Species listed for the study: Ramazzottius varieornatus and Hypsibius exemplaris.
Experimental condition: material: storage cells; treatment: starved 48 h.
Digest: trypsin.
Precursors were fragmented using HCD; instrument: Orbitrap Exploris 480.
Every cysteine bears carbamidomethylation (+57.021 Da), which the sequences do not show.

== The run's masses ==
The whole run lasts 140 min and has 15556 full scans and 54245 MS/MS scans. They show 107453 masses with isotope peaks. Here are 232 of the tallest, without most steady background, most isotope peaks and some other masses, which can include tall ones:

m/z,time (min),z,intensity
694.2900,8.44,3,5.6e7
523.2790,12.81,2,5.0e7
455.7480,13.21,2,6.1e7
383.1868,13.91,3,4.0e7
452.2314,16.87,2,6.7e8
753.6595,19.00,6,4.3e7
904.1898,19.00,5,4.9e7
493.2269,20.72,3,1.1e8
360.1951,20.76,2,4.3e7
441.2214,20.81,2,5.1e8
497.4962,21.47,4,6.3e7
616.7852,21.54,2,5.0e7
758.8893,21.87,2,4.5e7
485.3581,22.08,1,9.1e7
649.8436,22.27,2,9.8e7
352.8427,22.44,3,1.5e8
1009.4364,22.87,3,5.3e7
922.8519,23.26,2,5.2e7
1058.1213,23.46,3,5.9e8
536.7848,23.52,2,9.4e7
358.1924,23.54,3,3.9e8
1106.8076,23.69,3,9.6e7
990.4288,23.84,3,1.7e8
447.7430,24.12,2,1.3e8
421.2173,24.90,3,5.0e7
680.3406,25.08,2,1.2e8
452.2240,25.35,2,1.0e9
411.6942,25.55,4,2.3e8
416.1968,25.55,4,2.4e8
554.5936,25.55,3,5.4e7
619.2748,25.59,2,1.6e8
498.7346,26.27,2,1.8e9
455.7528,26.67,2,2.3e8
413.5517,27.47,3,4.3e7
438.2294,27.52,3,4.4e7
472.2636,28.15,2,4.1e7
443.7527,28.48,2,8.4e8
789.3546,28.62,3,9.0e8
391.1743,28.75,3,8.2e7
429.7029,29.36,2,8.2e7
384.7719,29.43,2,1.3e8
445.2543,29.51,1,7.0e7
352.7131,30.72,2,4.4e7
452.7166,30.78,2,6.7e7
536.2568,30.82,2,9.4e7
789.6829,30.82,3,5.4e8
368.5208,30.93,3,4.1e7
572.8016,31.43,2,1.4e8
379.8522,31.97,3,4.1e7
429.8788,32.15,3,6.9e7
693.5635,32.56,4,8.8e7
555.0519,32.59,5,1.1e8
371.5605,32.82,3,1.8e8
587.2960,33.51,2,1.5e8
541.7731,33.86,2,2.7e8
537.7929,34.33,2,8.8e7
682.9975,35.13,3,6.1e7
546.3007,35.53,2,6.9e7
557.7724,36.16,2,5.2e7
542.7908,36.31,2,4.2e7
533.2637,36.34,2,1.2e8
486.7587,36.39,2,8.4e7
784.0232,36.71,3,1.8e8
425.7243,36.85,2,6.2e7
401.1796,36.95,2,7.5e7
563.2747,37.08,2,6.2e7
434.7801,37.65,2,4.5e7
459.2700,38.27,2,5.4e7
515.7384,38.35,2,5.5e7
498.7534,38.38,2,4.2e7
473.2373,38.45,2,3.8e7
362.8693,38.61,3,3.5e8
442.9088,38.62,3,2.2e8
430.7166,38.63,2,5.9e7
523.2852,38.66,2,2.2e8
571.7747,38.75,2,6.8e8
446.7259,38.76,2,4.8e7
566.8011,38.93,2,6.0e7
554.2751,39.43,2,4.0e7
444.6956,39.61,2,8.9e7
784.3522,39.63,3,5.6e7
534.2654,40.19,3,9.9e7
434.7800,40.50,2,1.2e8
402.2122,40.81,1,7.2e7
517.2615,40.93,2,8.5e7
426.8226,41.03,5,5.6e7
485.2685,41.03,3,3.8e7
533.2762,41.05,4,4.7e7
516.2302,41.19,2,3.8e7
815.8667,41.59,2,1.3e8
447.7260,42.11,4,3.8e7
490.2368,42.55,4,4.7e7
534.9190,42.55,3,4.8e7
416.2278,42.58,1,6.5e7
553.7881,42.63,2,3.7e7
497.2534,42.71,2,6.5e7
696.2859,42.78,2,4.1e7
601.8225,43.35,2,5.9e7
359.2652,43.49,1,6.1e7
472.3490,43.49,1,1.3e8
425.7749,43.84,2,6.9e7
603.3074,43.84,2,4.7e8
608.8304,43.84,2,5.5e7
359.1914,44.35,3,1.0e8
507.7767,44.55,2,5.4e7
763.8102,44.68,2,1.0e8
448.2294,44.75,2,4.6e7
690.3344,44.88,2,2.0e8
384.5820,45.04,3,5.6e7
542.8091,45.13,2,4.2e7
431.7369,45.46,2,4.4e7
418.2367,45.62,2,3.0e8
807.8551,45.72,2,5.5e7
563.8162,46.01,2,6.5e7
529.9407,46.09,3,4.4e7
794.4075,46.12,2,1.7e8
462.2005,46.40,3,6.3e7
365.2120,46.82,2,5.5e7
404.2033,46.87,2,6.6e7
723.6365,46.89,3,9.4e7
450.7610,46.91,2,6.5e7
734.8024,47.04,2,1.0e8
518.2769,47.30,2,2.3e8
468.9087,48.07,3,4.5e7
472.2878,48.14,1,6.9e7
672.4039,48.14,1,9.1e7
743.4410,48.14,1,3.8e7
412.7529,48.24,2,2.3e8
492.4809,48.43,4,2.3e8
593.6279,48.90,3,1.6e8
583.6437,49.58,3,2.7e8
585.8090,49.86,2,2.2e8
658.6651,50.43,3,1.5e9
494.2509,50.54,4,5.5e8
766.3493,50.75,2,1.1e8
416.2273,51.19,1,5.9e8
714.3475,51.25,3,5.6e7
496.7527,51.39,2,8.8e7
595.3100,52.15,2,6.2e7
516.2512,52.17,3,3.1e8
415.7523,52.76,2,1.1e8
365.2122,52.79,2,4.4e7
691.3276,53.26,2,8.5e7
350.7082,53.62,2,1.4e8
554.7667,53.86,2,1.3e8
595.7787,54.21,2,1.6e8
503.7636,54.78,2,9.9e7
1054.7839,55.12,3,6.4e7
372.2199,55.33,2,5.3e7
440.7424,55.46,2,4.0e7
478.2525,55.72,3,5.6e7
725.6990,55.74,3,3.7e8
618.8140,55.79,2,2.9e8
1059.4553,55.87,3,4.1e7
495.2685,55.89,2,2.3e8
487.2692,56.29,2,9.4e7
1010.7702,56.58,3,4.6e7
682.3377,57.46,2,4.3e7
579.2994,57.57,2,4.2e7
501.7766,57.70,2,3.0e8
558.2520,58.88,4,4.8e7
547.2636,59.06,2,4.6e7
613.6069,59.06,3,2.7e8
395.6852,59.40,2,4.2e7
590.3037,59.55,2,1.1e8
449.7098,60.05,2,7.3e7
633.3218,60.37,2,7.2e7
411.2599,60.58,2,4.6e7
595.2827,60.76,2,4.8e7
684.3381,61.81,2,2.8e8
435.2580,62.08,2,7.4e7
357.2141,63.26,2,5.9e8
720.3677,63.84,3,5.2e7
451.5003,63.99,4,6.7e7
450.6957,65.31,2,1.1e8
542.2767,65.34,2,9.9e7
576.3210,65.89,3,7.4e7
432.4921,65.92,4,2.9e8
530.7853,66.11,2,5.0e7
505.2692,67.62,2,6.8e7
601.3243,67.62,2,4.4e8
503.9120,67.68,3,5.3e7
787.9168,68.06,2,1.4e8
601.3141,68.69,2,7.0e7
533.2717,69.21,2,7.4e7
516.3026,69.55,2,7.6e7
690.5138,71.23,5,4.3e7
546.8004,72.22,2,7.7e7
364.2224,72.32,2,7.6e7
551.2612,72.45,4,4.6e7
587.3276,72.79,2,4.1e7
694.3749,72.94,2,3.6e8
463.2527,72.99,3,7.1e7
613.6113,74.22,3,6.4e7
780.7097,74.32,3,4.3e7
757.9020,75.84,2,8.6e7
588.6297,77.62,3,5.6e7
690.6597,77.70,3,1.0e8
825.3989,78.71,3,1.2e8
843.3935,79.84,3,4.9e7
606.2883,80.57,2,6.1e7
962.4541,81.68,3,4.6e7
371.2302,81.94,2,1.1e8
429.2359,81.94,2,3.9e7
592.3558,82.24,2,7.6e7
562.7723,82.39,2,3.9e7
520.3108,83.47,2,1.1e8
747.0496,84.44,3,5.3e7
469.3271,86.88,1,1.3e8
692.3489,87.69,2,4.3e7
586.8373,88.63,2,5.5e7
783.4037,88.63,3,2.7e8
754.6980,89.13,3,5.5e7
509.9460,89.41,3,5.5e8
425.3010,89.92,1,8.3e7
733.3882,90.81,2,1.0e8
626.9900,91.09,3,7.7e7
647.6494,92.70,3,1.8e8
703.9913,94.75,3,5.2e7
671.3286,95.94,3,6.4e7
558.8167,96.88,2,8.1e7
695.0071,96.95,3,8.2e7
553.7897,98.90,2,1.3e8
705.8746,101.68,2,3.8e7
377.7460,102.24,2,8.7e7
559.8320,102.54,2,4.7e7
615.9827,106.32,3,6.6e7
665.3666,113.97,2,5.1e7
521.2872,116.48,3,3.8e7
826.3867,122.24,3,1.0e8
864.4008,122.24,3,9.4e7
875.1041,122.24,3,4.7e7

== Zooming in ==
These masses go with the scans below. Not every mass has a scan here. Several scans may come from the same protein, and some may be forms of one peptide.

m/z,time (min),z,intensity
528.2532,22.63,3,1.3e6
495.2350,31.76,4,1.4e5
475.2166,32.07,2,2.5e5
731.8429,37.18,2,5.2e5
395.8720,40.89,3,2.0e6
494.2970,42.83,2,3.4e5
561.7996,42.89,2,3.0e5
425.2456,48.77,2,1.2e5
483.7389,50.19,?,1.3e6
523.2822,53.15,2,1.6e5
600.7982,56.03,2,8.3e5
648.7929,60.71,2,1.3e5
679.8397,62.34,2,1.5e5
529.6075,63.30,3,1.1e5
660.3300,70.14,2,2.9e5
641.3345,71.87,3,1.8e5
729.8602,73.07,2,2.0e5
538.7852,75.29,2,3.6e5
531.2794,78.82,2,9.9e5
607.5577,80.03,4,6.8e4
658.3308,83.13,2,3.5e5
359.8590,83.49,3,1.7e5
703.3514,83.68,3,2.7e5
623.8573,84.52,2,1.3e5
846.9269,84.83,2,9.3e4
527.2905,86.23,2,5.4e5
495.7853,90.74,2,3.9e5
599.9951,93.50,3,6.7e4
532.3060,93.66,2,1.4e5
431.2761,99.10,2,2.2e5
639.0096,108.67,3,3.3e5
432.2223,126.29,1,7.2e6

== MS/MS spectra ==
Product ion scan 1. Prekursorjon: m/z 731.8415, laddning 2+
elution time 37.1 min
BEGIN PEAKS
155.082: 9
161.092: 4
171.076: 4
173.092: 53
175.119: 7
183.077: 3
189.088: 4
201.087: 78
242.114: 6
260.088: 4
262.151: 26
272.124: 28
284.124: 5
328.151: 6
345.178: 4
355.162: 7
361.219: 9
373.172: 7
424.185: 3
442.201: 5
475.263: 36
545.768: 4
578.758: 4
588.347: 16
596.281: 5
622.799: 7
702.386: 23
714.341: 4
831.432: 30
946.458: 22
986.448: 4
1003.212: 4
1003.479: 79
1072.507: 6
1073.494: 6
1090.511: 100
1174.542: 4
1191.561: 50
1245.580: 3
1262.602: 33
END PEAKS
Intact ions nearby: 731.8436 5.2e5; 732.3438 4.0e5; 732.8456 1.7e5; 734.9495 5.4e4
Possible identities:
1. AEATSGDENINVSR, probability 0.99
Source protein: tRNA-binding domain-containing protein (RvY_07154-1, A0A1D1V125)
Labelled peaks:
161.09 internal TS-CO
171.08 internal TS-H2O
173.09 a2
175.12 y1
183.08 b2-H2O
189.09 internal TS
201.09 b2
260.09 internal SGD
262.15 y2
272.12 b3
345.18 a4
355.16 b4-H2O
361.22 y3
373.17 b4
475.26 y4
588.35 y5
596.28 y11(2+)
622.80 y12-H2O(2+)
702.39 y6
831.43 y7
946.46 y8
986.45 y9-NH3
1003.48 y9
1072.51 y10-H2O
1073.49 y10-NH3
1090.51 y10
1174.54 y11-NH3
1191.56 y11
1245.58 y12-NH3
1262.60 y12

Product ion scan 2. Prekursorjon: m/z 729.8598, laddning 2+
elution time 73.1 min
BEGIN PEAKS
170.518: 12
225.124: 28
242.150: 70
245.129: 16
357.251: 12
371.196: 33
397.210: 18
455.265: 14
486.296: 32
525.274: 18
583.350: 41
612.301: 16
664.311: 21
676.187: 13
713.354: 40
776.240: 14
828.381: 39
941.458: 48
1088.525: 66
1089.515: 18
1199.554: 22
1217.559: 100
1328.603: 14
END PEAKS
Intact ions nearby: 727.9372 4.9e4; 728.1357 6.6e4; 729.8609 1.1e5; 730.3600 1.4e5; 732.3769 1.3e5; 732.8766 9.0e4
Possible identities:
1. LQEFLDTSQYSK, probability 0.99
Source protein: phosphoethanolamine N-methyltransferase (RvY_15158-1, A0A1D1VV98)
Labelled peaks:
225.12 b2-NH3
242.15 b2
371.20 b3
397.21 y3
525.27 y4
612.30 y5
664.31 y11-H2O(2+)
713.35 y6
828.38 y7
941.46 y8
1088.53 y9
1199.55 y10-H2O
1217.56 y10
1328.60 y11-NH3

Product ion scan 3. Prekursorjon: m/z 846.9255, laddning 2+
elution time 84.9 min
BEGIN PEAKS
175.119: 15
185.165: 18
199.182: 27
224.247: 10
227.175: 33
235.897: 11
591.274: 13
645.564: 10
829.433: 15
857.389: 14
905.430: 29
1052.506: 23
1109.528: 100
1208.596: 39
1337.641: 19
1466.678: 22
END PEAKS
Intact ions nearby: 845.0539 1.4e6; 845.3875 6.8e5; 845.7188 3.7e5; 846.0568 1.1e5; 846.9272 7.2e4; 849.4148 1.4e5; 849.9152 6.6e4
Possible identities:
1. LLEEVGFTNVTAEDR, probability 0.99
Source protein: phosphoethanolamine N-methyltransferase (RvY_15158-1, A0A1D1VV98)
Labelled peaks:
175.12 y1
199.18 a2
227.18 b2
591.27 y5
905.43 y8
1052.51 y9
1109.53 y10
1208.60 y11
1337.64 y12
1466.68 y13

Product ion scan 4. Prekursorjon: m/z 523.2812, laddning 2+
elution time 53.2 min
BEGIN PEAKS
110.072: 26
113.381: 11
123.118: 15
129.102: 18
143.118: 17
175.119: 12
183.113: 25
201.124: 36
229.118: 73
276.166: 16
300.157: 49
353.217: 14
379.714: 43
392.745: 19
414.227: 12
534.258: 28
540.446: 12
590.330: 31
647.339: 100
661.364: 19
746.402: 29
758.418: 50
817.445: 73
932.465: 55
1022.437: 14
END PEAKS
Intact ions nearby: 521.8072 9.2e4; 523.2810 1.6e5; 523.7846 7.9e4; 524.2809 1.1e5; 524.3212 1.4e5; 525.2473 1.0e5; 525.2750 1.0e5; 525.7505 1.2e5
Possible identities:
1. LDAVLEETR, probability 0.99
Source protein: PurE domain-containing protein (RvY_16113-1, A0A1D1W1T2)
Labelled peaks:
175.12 y1
201.12 a2
229.12 b2
276.17 y2
300.16 b3
534.26 y4
647.34 y5
746.40 y6
817.45 y7
932.47 y8

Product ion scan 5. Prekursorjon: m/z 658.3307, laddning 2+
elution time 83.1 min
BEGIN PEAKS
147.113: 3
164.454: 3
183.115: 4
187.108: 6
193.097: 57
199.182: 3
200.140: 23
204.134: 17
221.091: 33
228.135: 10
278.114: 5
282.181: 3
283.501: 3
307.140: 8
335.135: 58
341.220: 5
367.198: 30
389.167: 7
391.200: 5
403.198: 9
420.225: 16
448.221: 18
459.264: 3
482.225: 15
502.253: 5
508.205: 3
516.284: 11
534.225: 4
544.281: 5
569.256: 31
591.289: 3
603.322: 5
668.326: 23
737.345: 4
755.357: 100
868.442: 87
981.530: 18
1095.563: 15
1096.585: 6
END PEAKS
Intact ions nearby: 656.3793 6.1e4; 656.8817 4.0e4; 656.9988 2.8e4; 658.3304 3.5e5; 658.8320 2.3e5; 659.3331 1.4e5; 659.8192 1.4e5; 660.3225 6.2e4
Possible identities:
1. GYNLLSVSDYGK, probability 0.99
Source protein: phosphoethanolamine N-methyltransferase (RvY_15158-1, A0A1D1VV98)
Labelled peaks:
147.11 y1
187.11 y2-NH3
193.10 a2
200.14 internal NL-CO
204.13 y2
221.09 b2
228.14 internal NL
278.11 internal YN
307.14 a3
335.14 b3
341.22 internal NLL
367.20 y3
389.17 internal SVSD
391.20 internal YNL
420.23 a4
448.22 b4
482.23 y4
544.28 b5-NH3
569.26 y5
668.33 y6
737.35 y7-H2O
755.36 y7
868.44 y8
981.53 y9
1095.56 y10

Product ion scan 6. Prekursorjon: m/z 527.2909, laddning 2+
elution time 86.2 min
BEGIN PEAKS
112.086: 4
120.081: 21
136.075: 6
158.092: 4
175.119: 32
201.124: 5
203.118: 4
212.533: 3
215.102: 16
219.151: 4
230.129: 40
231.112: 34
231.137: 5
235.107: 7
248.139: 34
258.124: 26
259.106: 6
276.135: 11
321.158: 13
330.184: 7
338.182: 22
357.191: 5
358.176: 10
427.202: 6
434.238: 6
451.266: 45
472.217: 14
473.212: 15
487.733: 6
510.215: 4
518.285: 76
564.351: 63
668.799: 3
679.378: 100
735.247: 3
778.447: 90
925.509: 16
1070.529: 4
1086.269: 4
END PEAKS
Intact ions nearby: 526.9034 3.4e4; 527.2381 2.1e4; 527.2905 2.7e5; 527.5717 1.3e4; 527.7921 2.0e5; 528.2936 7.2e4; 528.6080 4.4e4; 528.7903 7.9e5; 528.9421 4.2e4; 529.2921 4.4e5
Possible identities:
1. QFVDILYR, probability 0.99
Source protein: phosphoethanolamine N-methyltransferase (RvY_15158-1, A0A1D1VV98)
Labelled peaks:
112.09 imm R-NH3
120.08 imm F
136.08 imm Y
158.09 y1-NH3
175.12 y1
215.10 internal VD
248.14 a2
258.12 b2-H2O
259.11 b2-NH3
276.14 b2
321.16 y2-NH3
338.18 y2
357.19 b3-H2O
358.18 b3-NH3
434.24 y3-NH3
451.27 y3
472.22 b4-H2O
518.29 precursor-H2O(2+)
564.35 y4
679.38 y5
778.45 y6
925.51 y7

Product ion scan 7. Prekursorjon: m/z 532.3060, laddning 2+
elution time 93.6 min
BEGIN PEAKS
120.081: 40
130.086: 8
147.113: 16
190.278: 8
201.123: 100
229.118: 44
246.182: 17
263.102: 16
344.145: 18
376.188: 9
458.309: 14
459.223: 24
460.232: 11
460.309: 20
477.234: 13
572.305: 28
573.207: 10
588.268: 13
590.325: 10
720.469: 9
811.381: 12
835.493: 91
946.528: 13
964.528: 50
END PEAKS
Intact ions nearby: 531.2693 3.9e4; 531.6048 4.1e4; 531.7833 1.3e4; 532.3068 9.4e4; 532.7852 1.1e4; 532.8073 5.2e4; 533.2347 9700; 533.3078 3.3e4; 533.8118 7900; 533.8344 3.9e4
Possible identities:
1. VEDFLTLVK, probability 0.99
Source protein: COP9 signalosome complex subunit 3 (RvY_07675-1, A0A1D1V815)
Labelled peaks:
120.08 imm F
130.09 y1-NH3
147.11 y1
201.12 a2
229.12 b2
246.18 y2
263.10 internal DF
344.15 b3
376.19 internal DFL
460.31 y4
477.23 internal DFLT
720.47 y6
835.49 y7
946.53 y8-H2O
964.53 y8

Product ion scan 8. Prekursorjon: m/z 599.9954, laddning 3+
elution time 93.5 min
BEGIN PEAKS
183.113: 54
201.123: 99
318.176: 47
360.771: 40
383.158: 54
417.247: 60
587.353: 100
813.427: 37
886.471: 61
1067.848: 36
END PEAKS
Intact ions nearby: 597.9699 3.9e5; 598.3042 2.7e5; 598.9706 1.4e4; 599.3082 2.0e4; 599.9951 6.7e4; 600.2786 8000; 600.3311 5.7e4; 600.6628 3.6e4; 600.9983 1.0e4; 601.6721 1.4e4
Possible identities:
1. EVGDVSLLVNNAGIVNGK, probability 0.90
Source protein: Uncharacterized protein (RvY_15413-1, A0A1D1VUU8)
Labelled peaks:
201.12 a2
318.18 y3
383.16 b4-H2O
417.25 y4
587.35 y6
813.43 b8
886.47 y9

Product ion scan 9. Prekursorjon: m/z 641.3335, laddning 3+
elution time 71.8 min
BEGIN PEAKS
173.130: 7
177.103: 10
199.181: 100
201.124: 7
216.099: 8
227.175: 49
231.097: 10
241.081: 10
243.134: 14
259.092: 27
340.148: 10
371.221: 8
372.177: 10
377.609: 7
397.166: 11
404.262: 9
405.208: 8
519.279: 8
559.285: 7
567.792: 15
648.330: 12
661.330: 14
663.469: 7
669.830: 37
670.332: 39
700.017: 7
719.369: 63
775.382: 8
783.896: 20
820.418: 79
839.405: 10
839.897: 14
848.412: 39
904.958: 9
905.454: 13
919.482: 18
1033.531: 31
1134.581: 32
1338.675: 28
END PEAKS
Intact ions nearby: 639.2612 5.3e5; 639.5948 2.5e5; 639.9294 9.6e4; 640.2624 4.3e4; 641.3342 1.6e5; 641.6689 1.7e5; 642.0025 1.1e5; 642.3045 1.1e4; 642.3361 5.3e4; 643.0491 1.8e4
Relative to scan 3, this peptide measures about 229.14 Da heavier. Shared peaks include scan 3's b2. Shifted by that mass: that scan's y1 to 404.26 (y3 here), y5 to 820.42 (y7 here), y8 to 1134.58 (y10 here), y10 to 1338.68 (y12 here).
Possible identities:
1. LLEEVGFTNVTAEDRTK, probability 0.99
Source protein: phosphoethanolamine N-methyltransferase (RvY_15158-1, A0A1D1VV98)
Labelled peaks:
173.13 internal VT-CO
199.18 a2
201.12 internal VT
216.10 internal TN
227.18 b2
231.10 internal EE-CO
241.08 internal EE-H2O
243.13 internal LE
259.09 internal EE
372.18 internal LEE
404.26 y3
559.29 y10-NH3(2+)
567.79 y10(2+)
648.33 y5
661.33 y12-NH3(2+)
669.83 y12(2+)
670.33 y12(2+)+i
719.37 y6
775.38 y14-NH3(2+)
783.90 y14(2+)
820.42 y7
839.41 y15-H2O(2+)
839.90 y15-NH3(2+)
848.41 y15(2+)
904.96 y16(2+)
905.45 y16(2+)+i
919.48 y8
1033.53 y9
1134.58 y10
1338.68 y12

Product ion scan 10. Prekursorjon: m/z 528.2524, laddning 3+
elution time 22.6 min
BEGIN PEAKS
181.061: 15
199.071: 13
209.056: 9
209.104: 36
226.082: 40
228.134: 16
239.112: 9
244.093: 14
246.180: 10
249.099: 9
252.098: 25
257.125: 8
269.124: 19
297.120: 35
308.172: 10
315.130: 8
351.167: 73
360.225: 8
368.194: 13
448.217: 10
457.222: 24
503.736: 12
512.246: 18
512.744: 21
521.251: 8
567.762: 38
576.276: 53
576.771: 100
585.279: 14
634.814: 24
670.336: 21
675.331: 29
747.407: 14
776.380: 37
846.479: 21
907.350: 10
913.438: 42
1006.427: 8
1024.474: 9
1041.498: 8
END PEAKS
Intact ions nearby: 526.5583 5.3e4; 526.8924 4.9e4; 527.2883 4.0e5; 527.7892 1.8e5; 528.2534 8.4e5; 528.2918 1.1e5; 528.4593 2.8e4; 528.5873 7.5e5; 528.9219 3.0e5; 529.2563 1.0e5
Possible identities:
1. ENAVQQHTGEENVK, probability 0.99
Source protein: tRNA-binding domain-containing protein (RvY_07154-1, A0A1D1V125)
Labelled peaks:
226.08 b2-H2O
228.13 internal VQ
239.11 internal HT
244.09 b2
246.18 y2
257.13 internal QQ
297.12 b3-H2O
315.13 b3
360.23 y3
448.22 y8-H2O(2+)
457.22 y8(2+)
512.25 y9-H2O(2+)
512.74 y9-NH3(2+)
521.25 y9(2+)
576.28 y10-H2O(2+)
576.77 y10-NH3(2+)
585.28 y10(2+)
634.81 y11(2+)
670.34 y12(2+)
675.33 y6
776.38 y7
913.44 y8
1024.47 y9-NH3
1041.50 y9

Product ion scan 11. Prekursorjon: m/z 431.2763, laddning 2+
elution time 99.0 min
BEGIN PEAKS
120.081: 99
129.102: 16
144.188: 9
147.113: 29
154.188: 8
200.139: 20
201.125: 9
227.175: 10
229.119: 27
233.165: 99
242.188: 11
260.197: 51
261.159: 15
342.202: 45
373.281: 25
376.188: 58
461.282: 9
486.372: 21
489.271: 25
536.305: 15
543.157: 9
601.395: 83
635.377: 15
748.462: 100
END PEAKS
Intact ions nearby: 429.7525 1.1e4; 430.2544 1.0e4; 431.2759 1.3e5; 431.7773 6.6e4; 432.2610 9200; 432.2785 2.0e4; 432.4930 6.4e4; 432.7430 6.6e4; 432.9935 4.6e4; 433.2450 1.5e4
Possible identities:
1. LFDILLK, probability 0.95
Source protein: phosphoethanolamine N-methyltransferase (RvY_15158-1, A0A1D1VV98)
Labelled peaks:
120.08 imm F
129.10 y1-H2O
147.11 y1
201.13 internal DI-CO
227.18 internal IL
229.12 internal DI
233.17 a2
242.19 y2-H2O
260.20 y2
261.16 b2
342.20 internal DIL
373.28 y3
376.19 b3
486.37 y4
489.27 b4
601.40 y5
748.46 y6

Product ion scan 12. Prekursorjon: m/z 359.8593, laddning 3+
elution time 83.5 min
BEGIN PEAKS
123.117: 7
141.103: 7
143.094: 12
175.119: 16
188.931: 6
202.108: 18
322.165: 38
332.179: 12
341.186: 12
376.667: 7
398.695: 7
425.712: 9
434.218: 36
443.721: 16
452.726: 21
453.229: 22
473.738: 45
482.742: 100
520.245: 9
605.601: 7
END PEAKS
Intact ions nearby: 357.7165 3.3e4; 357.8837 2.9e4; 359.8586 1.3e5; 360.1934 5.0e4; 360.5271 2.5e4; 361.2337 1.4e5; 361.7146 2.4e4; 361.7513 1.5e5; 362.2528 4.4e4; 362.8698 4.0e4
Possible identities: not identified

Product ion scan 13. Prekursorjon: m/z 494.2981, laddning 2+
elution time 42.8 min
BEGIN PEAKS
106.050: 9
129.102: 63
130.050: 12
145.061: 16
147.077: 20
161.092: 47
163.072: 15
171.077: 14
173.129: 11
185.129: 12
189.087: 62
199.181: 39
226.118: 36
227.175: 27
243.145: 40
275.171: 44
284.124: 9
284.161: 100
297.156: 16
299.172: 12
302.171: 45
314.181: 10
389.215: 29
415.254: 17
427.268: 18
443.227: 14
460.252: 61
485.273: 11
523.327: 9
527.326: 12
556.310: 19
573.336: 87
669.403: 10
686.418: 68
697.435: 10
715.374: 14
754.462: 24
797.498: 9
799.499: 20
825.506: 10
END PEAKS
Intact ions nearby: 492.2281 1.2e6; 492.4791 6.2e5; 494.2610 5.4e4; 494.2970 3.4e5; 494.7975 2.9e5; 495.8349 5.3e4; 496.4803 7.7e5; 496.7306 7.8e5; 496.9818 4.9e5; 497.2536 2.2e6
Possible identities:
1. TSIILANKQ, probability 0.90
Source protein: PurE domain-containing protein (RvY_16113-1, A0A1D1W1T2)
Labelled peaks:
130.05 y1-NH3
147.08 y1
161.09 a2
171.08 b2-H2O
185.13 internal LA
189.09 b2
199.18 internal II-CO
227.18 internal II
243.15 internal NK
275.17 y2
284.16 b3-H2O
299.17 internal LAN
302.17 b3
314.18 internal ANK
389.22 y3
415.25 b4
427.27 internal LANK
443.23 y4-NH3
460.25 y4
556.31 y5-NH3
573.34 y5
686.42 y6
799.50 y7

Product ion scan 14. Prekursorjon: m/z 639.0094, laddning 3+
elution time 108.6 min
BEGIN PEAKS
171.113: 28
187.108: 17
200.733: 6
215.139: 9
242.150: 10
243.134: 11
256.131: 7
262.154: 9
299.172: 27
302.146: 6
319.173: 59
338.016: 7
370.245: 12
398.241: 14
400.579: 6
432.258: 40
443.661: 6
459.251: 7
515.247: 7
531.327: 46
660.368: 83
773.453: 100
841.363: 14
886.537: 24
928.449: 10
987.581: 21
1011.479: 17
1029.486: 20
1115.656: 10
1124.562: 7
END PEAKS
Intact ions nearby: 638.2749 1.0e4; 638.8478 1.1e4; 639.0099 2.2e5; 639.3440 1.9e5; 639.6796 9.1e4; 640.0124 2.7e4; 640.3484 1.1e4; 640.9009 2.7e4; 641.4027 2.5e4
Possible identities:
1. AVAGVGTDEQTLIEVLGSR, probability 0.99
Source protein: Annexin (RvY_06324, A0A1D1UYR5)
Labelled peaks:
171.11 b2
215.14 internal TL
242.15 b3
243.13 internal IE
262.15 y2
299.17 b4
302.15 y3-NH3
319.17 y3
370.25 a5
398.24 b5
432.26 y4
531.33 y5
660.37 y6
773.45 y7
886.54 y8
928.45 b10
987.58 y9
1011.48 b11-H2O
1029.49 b11
1115.66 y10
1124.56 b12-H2O

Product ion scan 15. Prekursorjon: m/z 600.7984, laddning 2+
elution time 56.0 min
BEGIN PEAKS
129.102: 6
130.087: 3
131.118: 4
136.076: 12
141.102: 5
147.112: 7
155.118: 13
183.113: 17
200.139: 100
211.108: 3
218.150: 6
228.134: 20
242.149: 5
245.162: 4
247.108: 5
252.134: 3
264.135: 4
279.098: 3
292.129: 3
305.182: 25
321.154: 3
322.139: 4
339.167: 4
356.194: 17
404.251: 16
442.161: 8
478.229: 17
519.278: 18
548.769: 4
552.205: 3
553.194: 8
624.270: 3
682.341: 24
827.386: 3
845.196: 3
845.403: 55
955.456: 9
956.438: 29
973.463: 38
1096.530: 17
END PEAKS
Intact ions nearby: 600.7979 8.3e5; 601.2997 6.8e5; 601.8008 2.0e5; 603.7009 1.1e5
Possible identities:
1. NLQYYDVSAK, probability 0.99
Source protein: GTP-binding nuclear protein (RvY_11859-1, A0A1D1VHI4)
Labelled peaks:
129.10 y1-H2O
130.09 y1-NH3
136.08 imm Y
147.11 y1
200.14 a2
211.11 b2-NH3
218.15 y2
228.13 b2
242.15 internal LQ
264.14 internal QY-CO
279.10 internal YD
292.13 internal QY
305.18 y3
339.17 b3-NH3
356.19 b3
404.25 y4
442.16 internal YYD
478.23 y8-H2O(2+)
519.28 y5
682.34 y6
827.39 y7-H2O
845.40 y7
955.46 y8-H2O
956.44 y8-NH3
973.46 y8

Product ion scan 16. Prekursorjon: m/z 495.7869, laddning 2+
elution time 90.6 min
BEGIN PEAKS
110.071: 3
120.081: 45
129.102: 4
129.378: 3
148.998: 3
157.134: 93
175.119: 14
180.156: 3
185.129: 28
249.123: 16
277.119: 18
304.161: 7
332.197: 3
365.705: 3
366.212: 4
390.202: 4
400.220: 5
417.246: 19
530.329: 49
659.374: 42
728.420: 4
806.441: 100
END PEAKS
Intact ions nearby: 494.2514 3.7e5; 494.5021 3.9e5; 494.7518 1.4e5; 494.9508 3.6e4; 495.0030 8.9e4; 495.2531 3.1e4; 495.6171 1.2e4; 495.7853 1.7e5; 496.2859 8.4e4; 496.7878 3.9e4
Possible identities:
1. AIFEILER, probability 0.95
Source protein: PurE domain-containing protein (RvY_16113-1, A0A1D1W1T2)
Labelled peaks:
120.08 imm F
157.13 a2
175.12 y1
185.13 b2
249.12 internal FE-CO
277.12 internal FE
304.16 y2
332.20 b3
390.20 internal IFE
400.22 y3-NH3
417.25 y3
530.33 y4
659.37 y5
806.44 y6

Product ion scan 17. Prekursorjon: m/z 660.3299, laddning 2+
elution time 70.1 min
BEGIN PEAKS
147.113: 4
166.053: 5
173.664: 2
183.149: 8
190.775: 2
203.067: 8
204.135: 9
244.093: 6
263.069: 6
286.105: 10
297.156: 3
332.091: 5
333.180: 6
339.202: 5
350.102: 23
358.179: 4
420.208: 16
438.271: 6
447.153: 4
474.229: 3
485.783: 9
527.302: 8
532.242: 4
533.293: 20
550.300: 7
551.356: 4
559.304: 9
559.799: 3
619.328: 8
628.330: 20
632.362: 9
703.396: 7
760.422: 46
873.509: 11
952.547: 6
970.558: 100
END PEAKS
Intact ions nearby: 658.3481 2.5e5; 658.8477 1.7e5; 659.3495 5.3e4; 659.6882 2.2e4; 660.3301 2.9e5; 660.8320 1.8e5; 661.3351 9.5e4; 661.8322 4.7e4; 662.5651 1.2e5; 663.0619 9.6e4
Possible identities:
1. SDM[+15.9949]PLGAVLSEGK, probability 0.99
Source protein: PurE domain-containing protein (RvY_16113-1, A0A1D1W1T2)
Labelled peaks:
147.11 y1
203.07 b2
204.14 y2
263.07 internal DM[+15.9949]
286.11 b3-CH4SO
332.09 b3-H2O
333.18 y3
339.20 internal PLGA
350.10 b3
358.18 internal M[+15.9949]PL
420.21 y4
438.27 internal PLGAV
447.15 b4
485.78 y10(2+)
527.30 y11-CH4SO(2+)
533.29 y5
550.30 y11-H2O(2+)
551.36 internal PLGAVL
559.30 y11(2+)
628.33 precursor-CH4SO(2+)
632.36 y6
703.40 y7
760.42 y8
873.51 y9
952.55 y10-H2O
970.56 y10

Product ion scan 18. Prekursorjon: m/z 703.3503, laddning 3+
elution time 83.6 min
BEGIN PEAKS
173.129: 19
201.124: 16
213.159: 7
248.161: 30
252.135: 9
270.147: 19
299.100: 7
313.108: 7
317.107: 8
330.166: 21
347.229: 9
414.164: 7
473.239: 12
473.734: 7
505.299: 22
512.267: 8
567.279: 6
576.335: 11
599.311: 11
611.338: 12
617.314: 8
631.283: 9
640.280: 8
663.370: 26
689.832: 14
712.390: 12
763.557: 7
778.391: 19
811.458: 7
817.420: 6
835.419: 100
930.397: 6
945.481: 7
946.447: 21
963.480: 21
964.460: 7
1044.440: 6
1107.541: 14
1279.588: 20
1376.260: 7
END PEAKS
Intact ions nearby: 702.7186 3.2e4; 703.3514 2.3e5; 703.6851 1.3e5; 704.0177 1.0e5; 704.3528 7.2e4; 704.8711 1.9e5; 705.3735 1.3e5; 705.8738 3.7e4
Possible identities:
1. LSSLSELVGDGSQGDSASAVTK, probability 0.99
Source protein: tRNA-binding domain-containing protein (RvY_07154-1, A0A1D1V125)
Labelled peaks:
173.13 a2
201.12 b2
213.16 internal LV
248.16 y2
270.15 b3-H2O
330.17 internal LSE
347.23 y3
473.24 y10-H2O(2+)
473.73 y10-NH3(2+)
505.30 y5
576.34 y6
599.31 b6-H2O
617.31 b6
631.28 y14-H2O(2+)
663.37 y7
689.83 y15(2+)
712.39 b7-H2O
778.39 y8
811.46 b8-H2O
817.42 y9-H2O
835.42 y9
945.48 y10-H2O
946.45 y10-NH3
963.48 y10
1107.54 y12
1279.59 y14

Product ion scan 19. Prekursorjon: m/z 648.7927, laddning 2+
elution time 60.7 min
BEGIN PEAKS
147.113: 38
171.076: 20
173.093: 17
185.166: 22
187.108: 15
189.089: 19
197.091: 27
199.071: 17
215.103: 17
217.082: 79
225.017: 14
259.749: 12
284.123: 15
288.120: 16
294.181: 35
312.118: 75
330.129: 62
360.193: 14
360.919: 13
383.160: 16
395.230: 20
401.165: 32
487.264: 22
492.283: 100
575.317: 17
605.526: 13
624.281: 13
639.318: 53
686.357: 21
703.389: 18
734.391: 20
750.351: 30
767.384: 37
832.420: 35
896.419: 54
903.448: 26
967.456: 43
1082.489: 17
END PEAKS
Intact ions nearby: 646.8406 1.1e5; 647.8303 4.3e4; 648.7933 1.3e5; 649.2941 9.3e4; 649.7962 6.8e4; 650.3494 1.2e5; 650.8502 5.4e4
Possible identities:
1. [+42.0106]-ATDAEQM[+15.9949]PTFK, probability 0.99
Source protein: GTP-binding nuclear protein (RvY_11859-1, A0A1D1VHI4)
Labelled peaks:
147.11 y1
187.11 a2
189.09 internal TD-CO
197.09 b2-H2O
199.07 internal TD-H2O
215.10 b2
217.08 internal TD
288.12 internal TDA
294.18 y2
312.12 b3-H2O
330.13 b3
383.16 b4-H2O
395.23 y3
401.17 b4
492.28 y4
575.32 y5-CH4SO
639.32 y5
750.35 y6-NH3
767.38 y6
832.42 y7-CH4SO
896.42 y7
967.46 y8
1082.49 y9

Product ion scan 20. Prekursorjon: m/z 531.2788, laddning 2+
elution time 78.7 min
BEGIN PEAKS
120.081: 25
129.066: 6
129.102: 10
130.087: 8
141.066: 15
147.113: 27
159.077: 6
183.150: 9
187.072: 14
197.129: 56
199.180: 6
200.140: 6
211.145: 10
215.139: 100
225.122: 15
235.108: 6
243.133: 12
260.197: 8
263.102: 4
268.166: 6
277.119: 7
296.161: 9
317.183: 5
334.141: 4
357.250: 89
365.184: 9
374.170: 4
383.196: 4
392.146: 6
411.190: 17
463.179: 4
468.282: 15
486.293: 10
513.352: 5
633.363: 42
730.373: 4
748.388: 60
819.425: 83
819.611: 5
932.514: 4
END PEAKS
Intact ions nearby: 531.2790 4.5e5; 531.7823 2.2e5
Possible identities:
1. ELADFEPLK, probability 0.99
Source protein: phosphoethanolamine N-methyltransferase (RvY_15158-1, A0A1D1VV98)
Labelled peaks:
120.08 imm F
129.10 y1-H2O
130.09 y1-NH3
147.11 y1
159.08 internal AD-CO
183.15 internal PL-CO
187.07 internal AD
211.15 internal PL
215.14 a2
225.12 b2-H2O
235.11 internal DF-CO
243.13 b2
260.20 y2
263.10 internal DF
277.12 internal FE
296.16 b3-H2O
317.18 y5(2+)
334.14 internal ADF
357.25 y3
374.17 internal FEP
392.15 internal DFE
411.19 b4-H2O
463.18 internal ADFE
468.28 y4-H2O
486.29 y4
633.36 y5
730.37 y6-H2O
748.39 y6
819.43 y7
932.51 y8

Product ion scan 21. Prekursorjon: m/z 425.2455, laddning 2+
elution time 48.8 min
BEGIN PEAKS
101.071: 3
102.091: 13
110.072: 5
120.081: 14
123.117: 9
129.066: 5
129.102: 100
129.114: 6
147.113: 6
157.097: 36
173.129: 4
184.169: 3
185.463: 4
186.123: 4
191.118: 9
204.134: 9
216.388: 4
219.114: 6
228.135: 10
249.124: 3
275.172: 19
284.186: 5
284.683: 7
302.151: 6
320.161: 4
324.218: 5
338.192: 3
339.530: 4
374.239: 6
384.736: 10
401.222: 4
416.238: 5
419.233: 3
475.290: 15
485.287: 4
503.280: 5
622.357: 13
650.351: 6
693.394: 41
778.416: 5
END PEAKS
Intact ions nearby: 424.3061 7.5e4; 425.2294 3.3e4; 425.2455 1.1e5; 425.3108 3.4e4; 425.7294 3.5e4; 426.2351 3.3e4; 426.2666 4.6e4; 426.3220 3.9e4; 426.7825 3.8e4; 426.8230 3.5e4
Possible identities:
1. GVAFTVAGK, probability 0.99
Source protein: tRNA-binding domain-containing protein (RvY_07154-1, A0A1D1V125)
Labelled peaks:
101.07 internal AG-CO
120.08 imm F
129.07 internal AG
129.10 a2
147.11 y1
157.10 b2
186.12 y2-H2O
191.12 internal AF-CO
204.13 y2
219.11 internal AF
228.14 b3
249.12 internal FT
275.17 y3
302.15 internal AFT-H2O
320.16 internal AFT
338.19 y7-H2O(2+)
374.24 y4
416.24 precursor-H2O(2+)
419.23 internal VAFT
475.29 y5
622.36 y6
693.39 y7

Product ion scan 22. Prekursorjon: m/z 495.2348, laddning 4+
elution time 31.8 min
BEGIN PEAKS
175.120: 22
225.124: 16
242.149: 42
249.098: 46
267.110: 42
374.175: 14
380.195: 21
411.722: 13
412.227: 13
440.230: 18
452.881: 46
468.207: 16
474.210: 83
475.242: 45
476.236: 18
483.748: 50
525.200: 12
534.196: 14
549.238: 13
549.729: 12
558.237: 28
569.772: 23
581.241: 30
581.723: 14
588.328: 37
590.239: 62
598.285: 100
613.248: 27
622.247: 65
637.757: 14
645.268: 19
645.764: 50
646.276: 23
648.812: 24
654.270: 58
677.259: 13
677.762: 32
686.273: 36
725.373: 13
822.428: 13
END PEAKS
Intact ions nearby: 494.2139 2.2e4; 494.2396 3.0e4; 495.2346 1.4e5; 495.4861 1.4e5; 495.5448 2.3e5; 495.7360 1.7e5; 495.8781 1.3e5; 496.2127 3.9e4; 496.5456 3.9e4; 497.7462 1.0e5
Possible identities:
1. EHLGGSTTGGDSGPHLHYR, probability 0.99
Source protein: phosphoethanolamine N-methyltransferase (RvY_15158-1, A0A1D1VV98)
Labelled peaks:
175.12 y1
249.10 b2-H2O
267.11 b2
380.20 b3
411.72 y6(2+)
412.23 y6(2+)+i
440.23 y7(2+)
475.24 y3
483.75 y8(2+)
569.77 y10(2+)
588.33 y4
598.29 y11(2+)
648.81 y12(2+)
725.37 y5
822.43 y6

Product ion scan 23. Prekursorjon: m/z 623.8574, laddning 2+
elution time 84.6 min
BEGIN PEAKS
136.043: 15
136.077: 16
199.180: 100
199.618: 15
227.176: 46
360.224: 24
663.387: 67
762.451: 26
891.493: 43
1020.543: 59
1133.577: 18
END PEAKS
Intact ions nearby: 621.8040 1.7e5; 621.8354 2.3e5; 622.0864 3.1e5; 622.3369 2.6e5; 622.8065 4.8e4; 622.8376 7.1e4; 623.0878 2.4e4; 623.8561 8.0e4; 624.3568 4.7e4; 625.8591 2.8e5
Possible identities:
1. LLEEVGFVNVK, probability 0.98
Source protein: a variant or close relative of phosphoethanolamine N-methyltransferase (RvY_15158-1, A0A1D1VV98)
Labelled peaks:
199.18 a2
227.18 b2
360.22 y3
663.39 y6
762.45 y7
891.49 y8
1020.54 y9

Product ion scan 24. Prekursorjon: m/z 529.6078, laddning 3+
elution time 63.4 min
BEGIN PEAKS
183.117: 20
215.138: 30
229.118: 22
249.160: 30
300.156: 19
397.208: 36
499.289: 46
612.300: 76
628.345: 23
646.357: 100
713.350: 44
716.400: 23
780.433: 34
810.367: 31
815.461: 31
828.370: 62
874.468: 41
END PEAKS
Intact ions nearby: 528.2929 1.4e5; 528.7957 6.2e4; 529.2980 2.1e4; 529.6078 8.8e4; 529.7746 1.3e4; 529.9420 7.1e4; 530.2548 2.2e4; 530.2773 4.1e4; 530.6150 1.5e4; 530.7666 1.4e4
Against scan 2, this peptide measures about 128.10 Da heavier. Shared peaks include scan 2's y3, y5, y6 and y7. Moved by the same mass: scan 2's b3 to 499.29 (b4 here).
Possible identities:
1. KLQEFLDTSQYSK, probability 0.99
Source protein: phosphoethanolamine N-methyltransferase (RvY_15158-1, A0A1D1VV98)
Labelled peaks:
229.12 internal LD
397.21 y3
499.29 b4
612.30 y5
628.35 b5-H2O
646.36 b5
713.35 y6
810.37 y7-H2O
828.37 y7
874.47 b7

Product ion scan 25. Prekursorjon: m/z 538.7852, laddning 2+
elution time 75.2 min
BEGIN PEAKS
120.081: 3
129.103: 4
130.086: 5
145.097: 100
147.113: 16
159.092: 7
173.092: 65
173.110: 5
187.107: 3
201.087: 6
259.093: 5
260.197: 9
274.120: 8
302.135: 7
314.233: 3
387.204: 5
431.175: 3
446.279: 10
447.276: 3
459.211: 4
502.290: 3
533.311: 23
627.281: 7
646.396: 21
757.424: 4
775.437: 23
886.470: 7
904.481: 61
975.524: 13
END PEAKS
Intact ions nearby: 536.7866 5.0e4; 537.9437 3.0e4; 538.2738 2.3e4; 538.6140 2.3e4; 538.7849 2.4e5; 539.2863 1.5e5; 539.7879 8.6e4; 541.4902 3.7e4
Possible identities:
1. TAEELSWIK, probability 0.99
Source protein: Annexin (RvY_06324, A0A1D1UYR5)
Labelled peaks:
129.10 y1-H2O
130.09 y1-NH3
145.10 a2
147.11 y1
159.09 imm W
173.09 b2
201.09 internal AE
259.09 internal EE
260.20 y2
274.12 internal SW
302.14 b3
387.20 internal LSW
431.18 b4
446.28 y3
459.21 internal EELS
533.31 y4
646.40 y5
757.42 y6-H2O
775.44 y6
886.47 y7-H2O
904.48 y7
975.52 y8

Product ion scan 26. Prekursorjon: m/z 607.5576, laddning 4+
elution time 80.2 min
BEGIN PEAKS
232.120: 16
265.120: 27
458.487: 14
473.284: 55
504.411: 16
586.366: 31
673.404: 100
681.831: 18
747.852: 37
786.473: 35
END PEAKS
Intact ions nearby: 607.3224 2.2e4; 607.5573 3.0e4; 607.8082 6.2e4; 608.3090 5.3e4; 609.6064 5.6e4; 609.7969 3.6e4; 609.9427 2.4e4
Possible identities:
1. EYGVHVHGVDLSSNM[+15.9949]ISIGLQR, probability 0.60
Source protein: phosphoethanolamine N-methyltransferase (RvY_15158-1, A0A1D1VV98), if the peptide is right
Labelled peaks:
265.12 a2
473.28 y4
586.37 y5
673.40 y6
681.83 b13-H2O(2+)
747.85 b14(2+)

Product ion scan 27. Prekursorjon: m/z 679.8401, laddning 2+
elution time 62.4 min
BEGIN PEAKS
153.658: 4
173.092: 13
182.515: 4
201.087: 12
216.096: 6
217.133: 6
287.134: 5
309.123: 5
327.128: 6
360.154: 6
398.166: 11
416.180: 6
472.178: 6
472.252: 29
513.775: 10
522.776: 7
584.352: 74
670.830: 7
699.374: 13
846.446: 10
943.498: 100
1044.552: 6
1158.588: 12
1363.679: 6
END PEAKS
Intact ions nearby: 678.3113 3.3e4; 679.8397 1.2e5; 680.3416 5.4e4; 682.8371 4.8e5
Possible identities:
1. AEGGTPFDPAIQR, probability 0.99
Source protein: NADH dehydrogenase [ubiquinone] 1 beta subcomplex subunit 4 (RvY_07406-1, A0A1D1V562)
Labelled peaks:
173.09 a2
201.09 b2
216.10 internal GGT
360.15 internal PFD
398.17 b5-H2O
416.18 b5
472.25 y8(2+)
513.78 y9-H2O(2+)
522.78 y9(2+)
584.35 y5
670.83 precursor-H2O(2+)
699.37 y6
846.45 y7
943.50 y8
1044.55 y9
1158.59 y11

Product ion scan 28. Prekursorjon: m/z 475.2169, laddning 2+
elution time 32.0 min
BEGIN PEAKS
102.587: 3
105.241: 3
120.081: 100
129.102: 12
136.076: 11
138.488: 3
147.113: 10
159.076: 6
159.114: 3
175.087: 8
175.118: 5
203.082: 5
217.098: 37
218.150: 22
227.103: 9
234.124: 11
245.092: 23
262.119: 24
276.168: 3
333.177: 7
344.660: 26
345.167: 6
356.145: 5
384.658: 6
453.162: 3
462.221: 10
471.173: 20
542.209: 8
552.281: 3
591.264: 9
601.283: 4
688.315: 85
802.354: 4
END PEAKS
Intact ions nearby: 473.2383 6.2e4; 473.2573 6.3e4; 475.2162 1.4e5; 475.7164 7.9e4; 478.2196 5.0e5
Possible identities:
1. FNPEEDAK, probability 0.99
Source protein: Annexin (RvY_06324, A0A1D1UYR5)
Labelled peaks:
120.08 imm F
129.10 y1-H2O
147.11 y1
218.15 y2
227.10 internal PE
234.12 a2
245.09 b2-NH3
262.12 b2
333.18 y3
344.66 y6(2+)
356.15 internal PEE
462.22 y4
471.17 internal PEED
542.21 internal PEEDA
591.26 y5
688.32 y6
802.35 y7

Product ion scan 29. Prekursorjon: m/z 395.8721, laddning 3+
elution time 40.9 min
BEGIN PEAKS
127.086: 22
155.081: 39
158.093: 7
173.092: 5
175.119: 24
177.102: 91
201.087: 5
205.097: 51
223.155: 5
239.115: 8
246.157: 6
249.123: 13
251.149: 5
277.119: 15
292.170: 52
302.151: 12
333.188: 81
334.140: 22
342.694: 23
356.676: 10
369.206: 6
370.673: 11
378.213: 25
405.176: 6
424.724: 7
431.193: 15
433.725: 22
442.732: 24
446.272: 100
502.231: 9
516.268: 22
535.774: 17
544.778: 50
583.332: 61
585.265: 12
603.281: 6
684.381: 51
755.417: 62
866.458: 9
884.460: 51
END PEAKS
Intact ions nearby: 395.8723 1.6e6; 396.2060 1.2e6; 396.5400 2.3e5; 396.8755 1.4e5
Possible identities:
1. PGFEATHLSAR, probability 0.99
Source protein: phosphoethanolamine N-methyltransferase (RvY_15158-1, A0A1D1VV98)
Labelled peaks:
127.09 a2
155.08 b2
158.09 y1-NH3
173.09 internal AT
175.12 y1
177.10 internal GF-CO
201.09 internal EA
205.10 internal GF
223.16 internal HL-CO
239.12 internal TH
246.16 y2
249.12 internal FE-CO
251.15 internal HL
277.12 internal FE
292.17 y5(2+)
302.15 b3
333.19 y3
334.14 internal GFE
342.69 y6(2+)
369.21 y7-H2O(2+)
370.67 b7(2+)
378.21 y7(2+)
405.18 internal GFEA
431.19 b4
433.73 y8-H2O(2+)
442.73 y8(2+)
446.27 y4
502.23 b5
516.27 y9(2+)
535.77 y10-H2O(2+)
544.78 y10(2+)
583.33 y5
585.27 b6-H2O
603.28 b6
684.38 y6
755.42 y7
866.46 y8-H2O
884.46 y8

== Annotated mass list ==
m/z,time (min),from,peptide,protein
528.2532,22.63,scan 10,ENAVQQHTGEENVK,tRNA-binding domain-containing protein (A0A1D1V125)
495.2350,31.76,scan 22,EHLGGSTTGGDSGPHLHYR,phosphoethanolamine N-methyltransferase (A0A1D1VV98)
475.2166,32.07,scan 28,FNPEEDAK,Annexin (A0A1D1UYR5)
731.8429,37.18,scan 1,AEATSGDENINVSR,tRNA-binding domain-containing protein (A0A1D1V125)
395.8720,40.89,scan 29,PGFEATHLSAR,phosphoethanolamine N-methyltransferase (A0A1D1VV98)
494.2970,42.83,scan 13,TSIILANKQ,PurE domain-containing protein (A0A1D1W1T2)
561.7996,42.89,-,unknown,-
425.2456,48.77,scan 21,GVAFTVAGK,tRNA-binding domain-containing protein (A0A1D1V125)
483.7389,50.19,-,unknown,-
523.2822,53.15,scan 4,LDAVLEETR,PurE domain-containing protein (A0A1D1W1T2)
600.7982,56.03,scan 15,NLQYYDVSAK,GTP-binding nuclear protein (A0A1D1VHI4)
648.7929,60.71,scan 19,[+42.0106]-ATDAEQM[+15.9949]PTFK,GTP-binding nuclear protein (A0A1D1VHI4)
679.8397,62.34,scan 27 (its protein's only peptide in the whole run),AEGGTPFDPAIQR,NADH dehydrogenase [ubiquinone] 1 beta subcomplex subunit 4 (A0A1D1V562) (rests on one peptide)
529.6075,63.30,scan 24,KLQEFLDTSQYSK,phosphoethanolamine N-methyltransferase (A0A1D1VV98)
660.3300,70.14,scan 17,SDM[+15.9949]PLGAVLSEGK,PurE domain-containing protein (A0A1D1W1T2)
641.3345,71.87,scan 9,LLEEVGFTNVTAEDRTK,phosphoethanolamine N-methyltransferase (A0A1D1VV98)
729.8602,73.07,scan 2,LQEFLDTSQYSK,phosphoethanolamine N-methyltransferase (A0A1D1VV98)
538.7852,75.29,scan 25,TAEELSWIK,Annexin (A0A1D1UYR5)
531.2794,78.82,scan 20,ELADFEPLK,phosphoethanolamine N-methyltransferase (A0A1D1VV98)
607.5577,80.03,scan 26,EYGVHVHGVDLSSNM[+15.9949]ISIGLQR (uncertain),"phosphoethanolamine N-methyltransferase (A0A1D1VV98), if the peptide is right"
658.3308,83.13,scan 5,GYNLLSVSDYGK,phosphoethanolamine N-methyltransferase (A0A1D1VV98)
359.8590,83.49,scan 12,unknown,-
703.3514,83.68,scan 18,LSSLSELVGDGSQGDSASAVTK,tRNA-binding domain-containing protein (A0A1D1V125)
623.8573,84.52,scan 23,LLEEVGFVNVK,a variant or close relative of phosphoethanolamine N-methyltransferase (A0A1D1VV98)
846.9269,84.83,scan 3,LLEEVGFTNVTAEDR,phosphoethanolamine N-methyltransferase (A0A1D1VV98)
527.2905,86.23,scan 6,QFVDILYR,phosphoethanolamine N-methyltransferase (A0A1D1VV98)
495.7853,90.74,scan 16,AIFEILER,PurE domain-containing protein (A0A1D1W1T2)
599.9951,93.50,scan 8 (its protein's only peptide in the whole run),EVGDVSLLVNNAGIVNGK,Uncharacterized protein (A0A1D1VUU8) (rests on one peptide)
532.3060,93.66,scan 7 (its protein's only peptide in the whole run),VEDFLTLVK,COP9 signalosome complex subunit 3 (A0A1D1V815) (rests on one peptide)
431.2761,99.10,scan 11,LFDILLK,phosphoethanolamine N-methyltransferase (A0A1D1VV98)
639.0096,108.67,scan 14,AVAGVGTDEQTLIEVLGSR,Annexin (A0A1D1UYR5)
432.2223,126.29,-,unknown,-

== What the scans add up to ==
- Scans 1, 10, 18 and 21: 4 peptides of tRNA-binding domain-containing protein (RvY_07154-1, A0A1D1V125). These scans cover residues 50-71, 160-173, 196-209 and 345-353 of its 367 residues.
- Scans 2, 3, 5, 6, 9, 11, 20, 22, 23, 24 and 29: 11 peptides of phosphoethanolamine N-methyltransferase (RvY_15158-1, A0A1D1VV98) or of its close relatives. Scan 26 may belong here too.
- Scans 4, 13, 16 and 17: 4 peptides of PurE domain-containing protein (RvY_16113-1, A0A1D1W1T2). These scans cover residues 734-746, 896-912 and 1144-1152 of its 1152 residues.
- Scans 14, 25 and 28: 3 peptides of Annexin (RvY_06324, A0A1D1UYR5). These scans cover residues 76-83 and 160-187 of its 426 residues.
- Scans 15 and 19: 2 peptides of GTP-binding nuclear protein (RvY_11859-1, A0A1D1VHI4). These scans cover residues 2-12 and 143-152 of its 216 residues.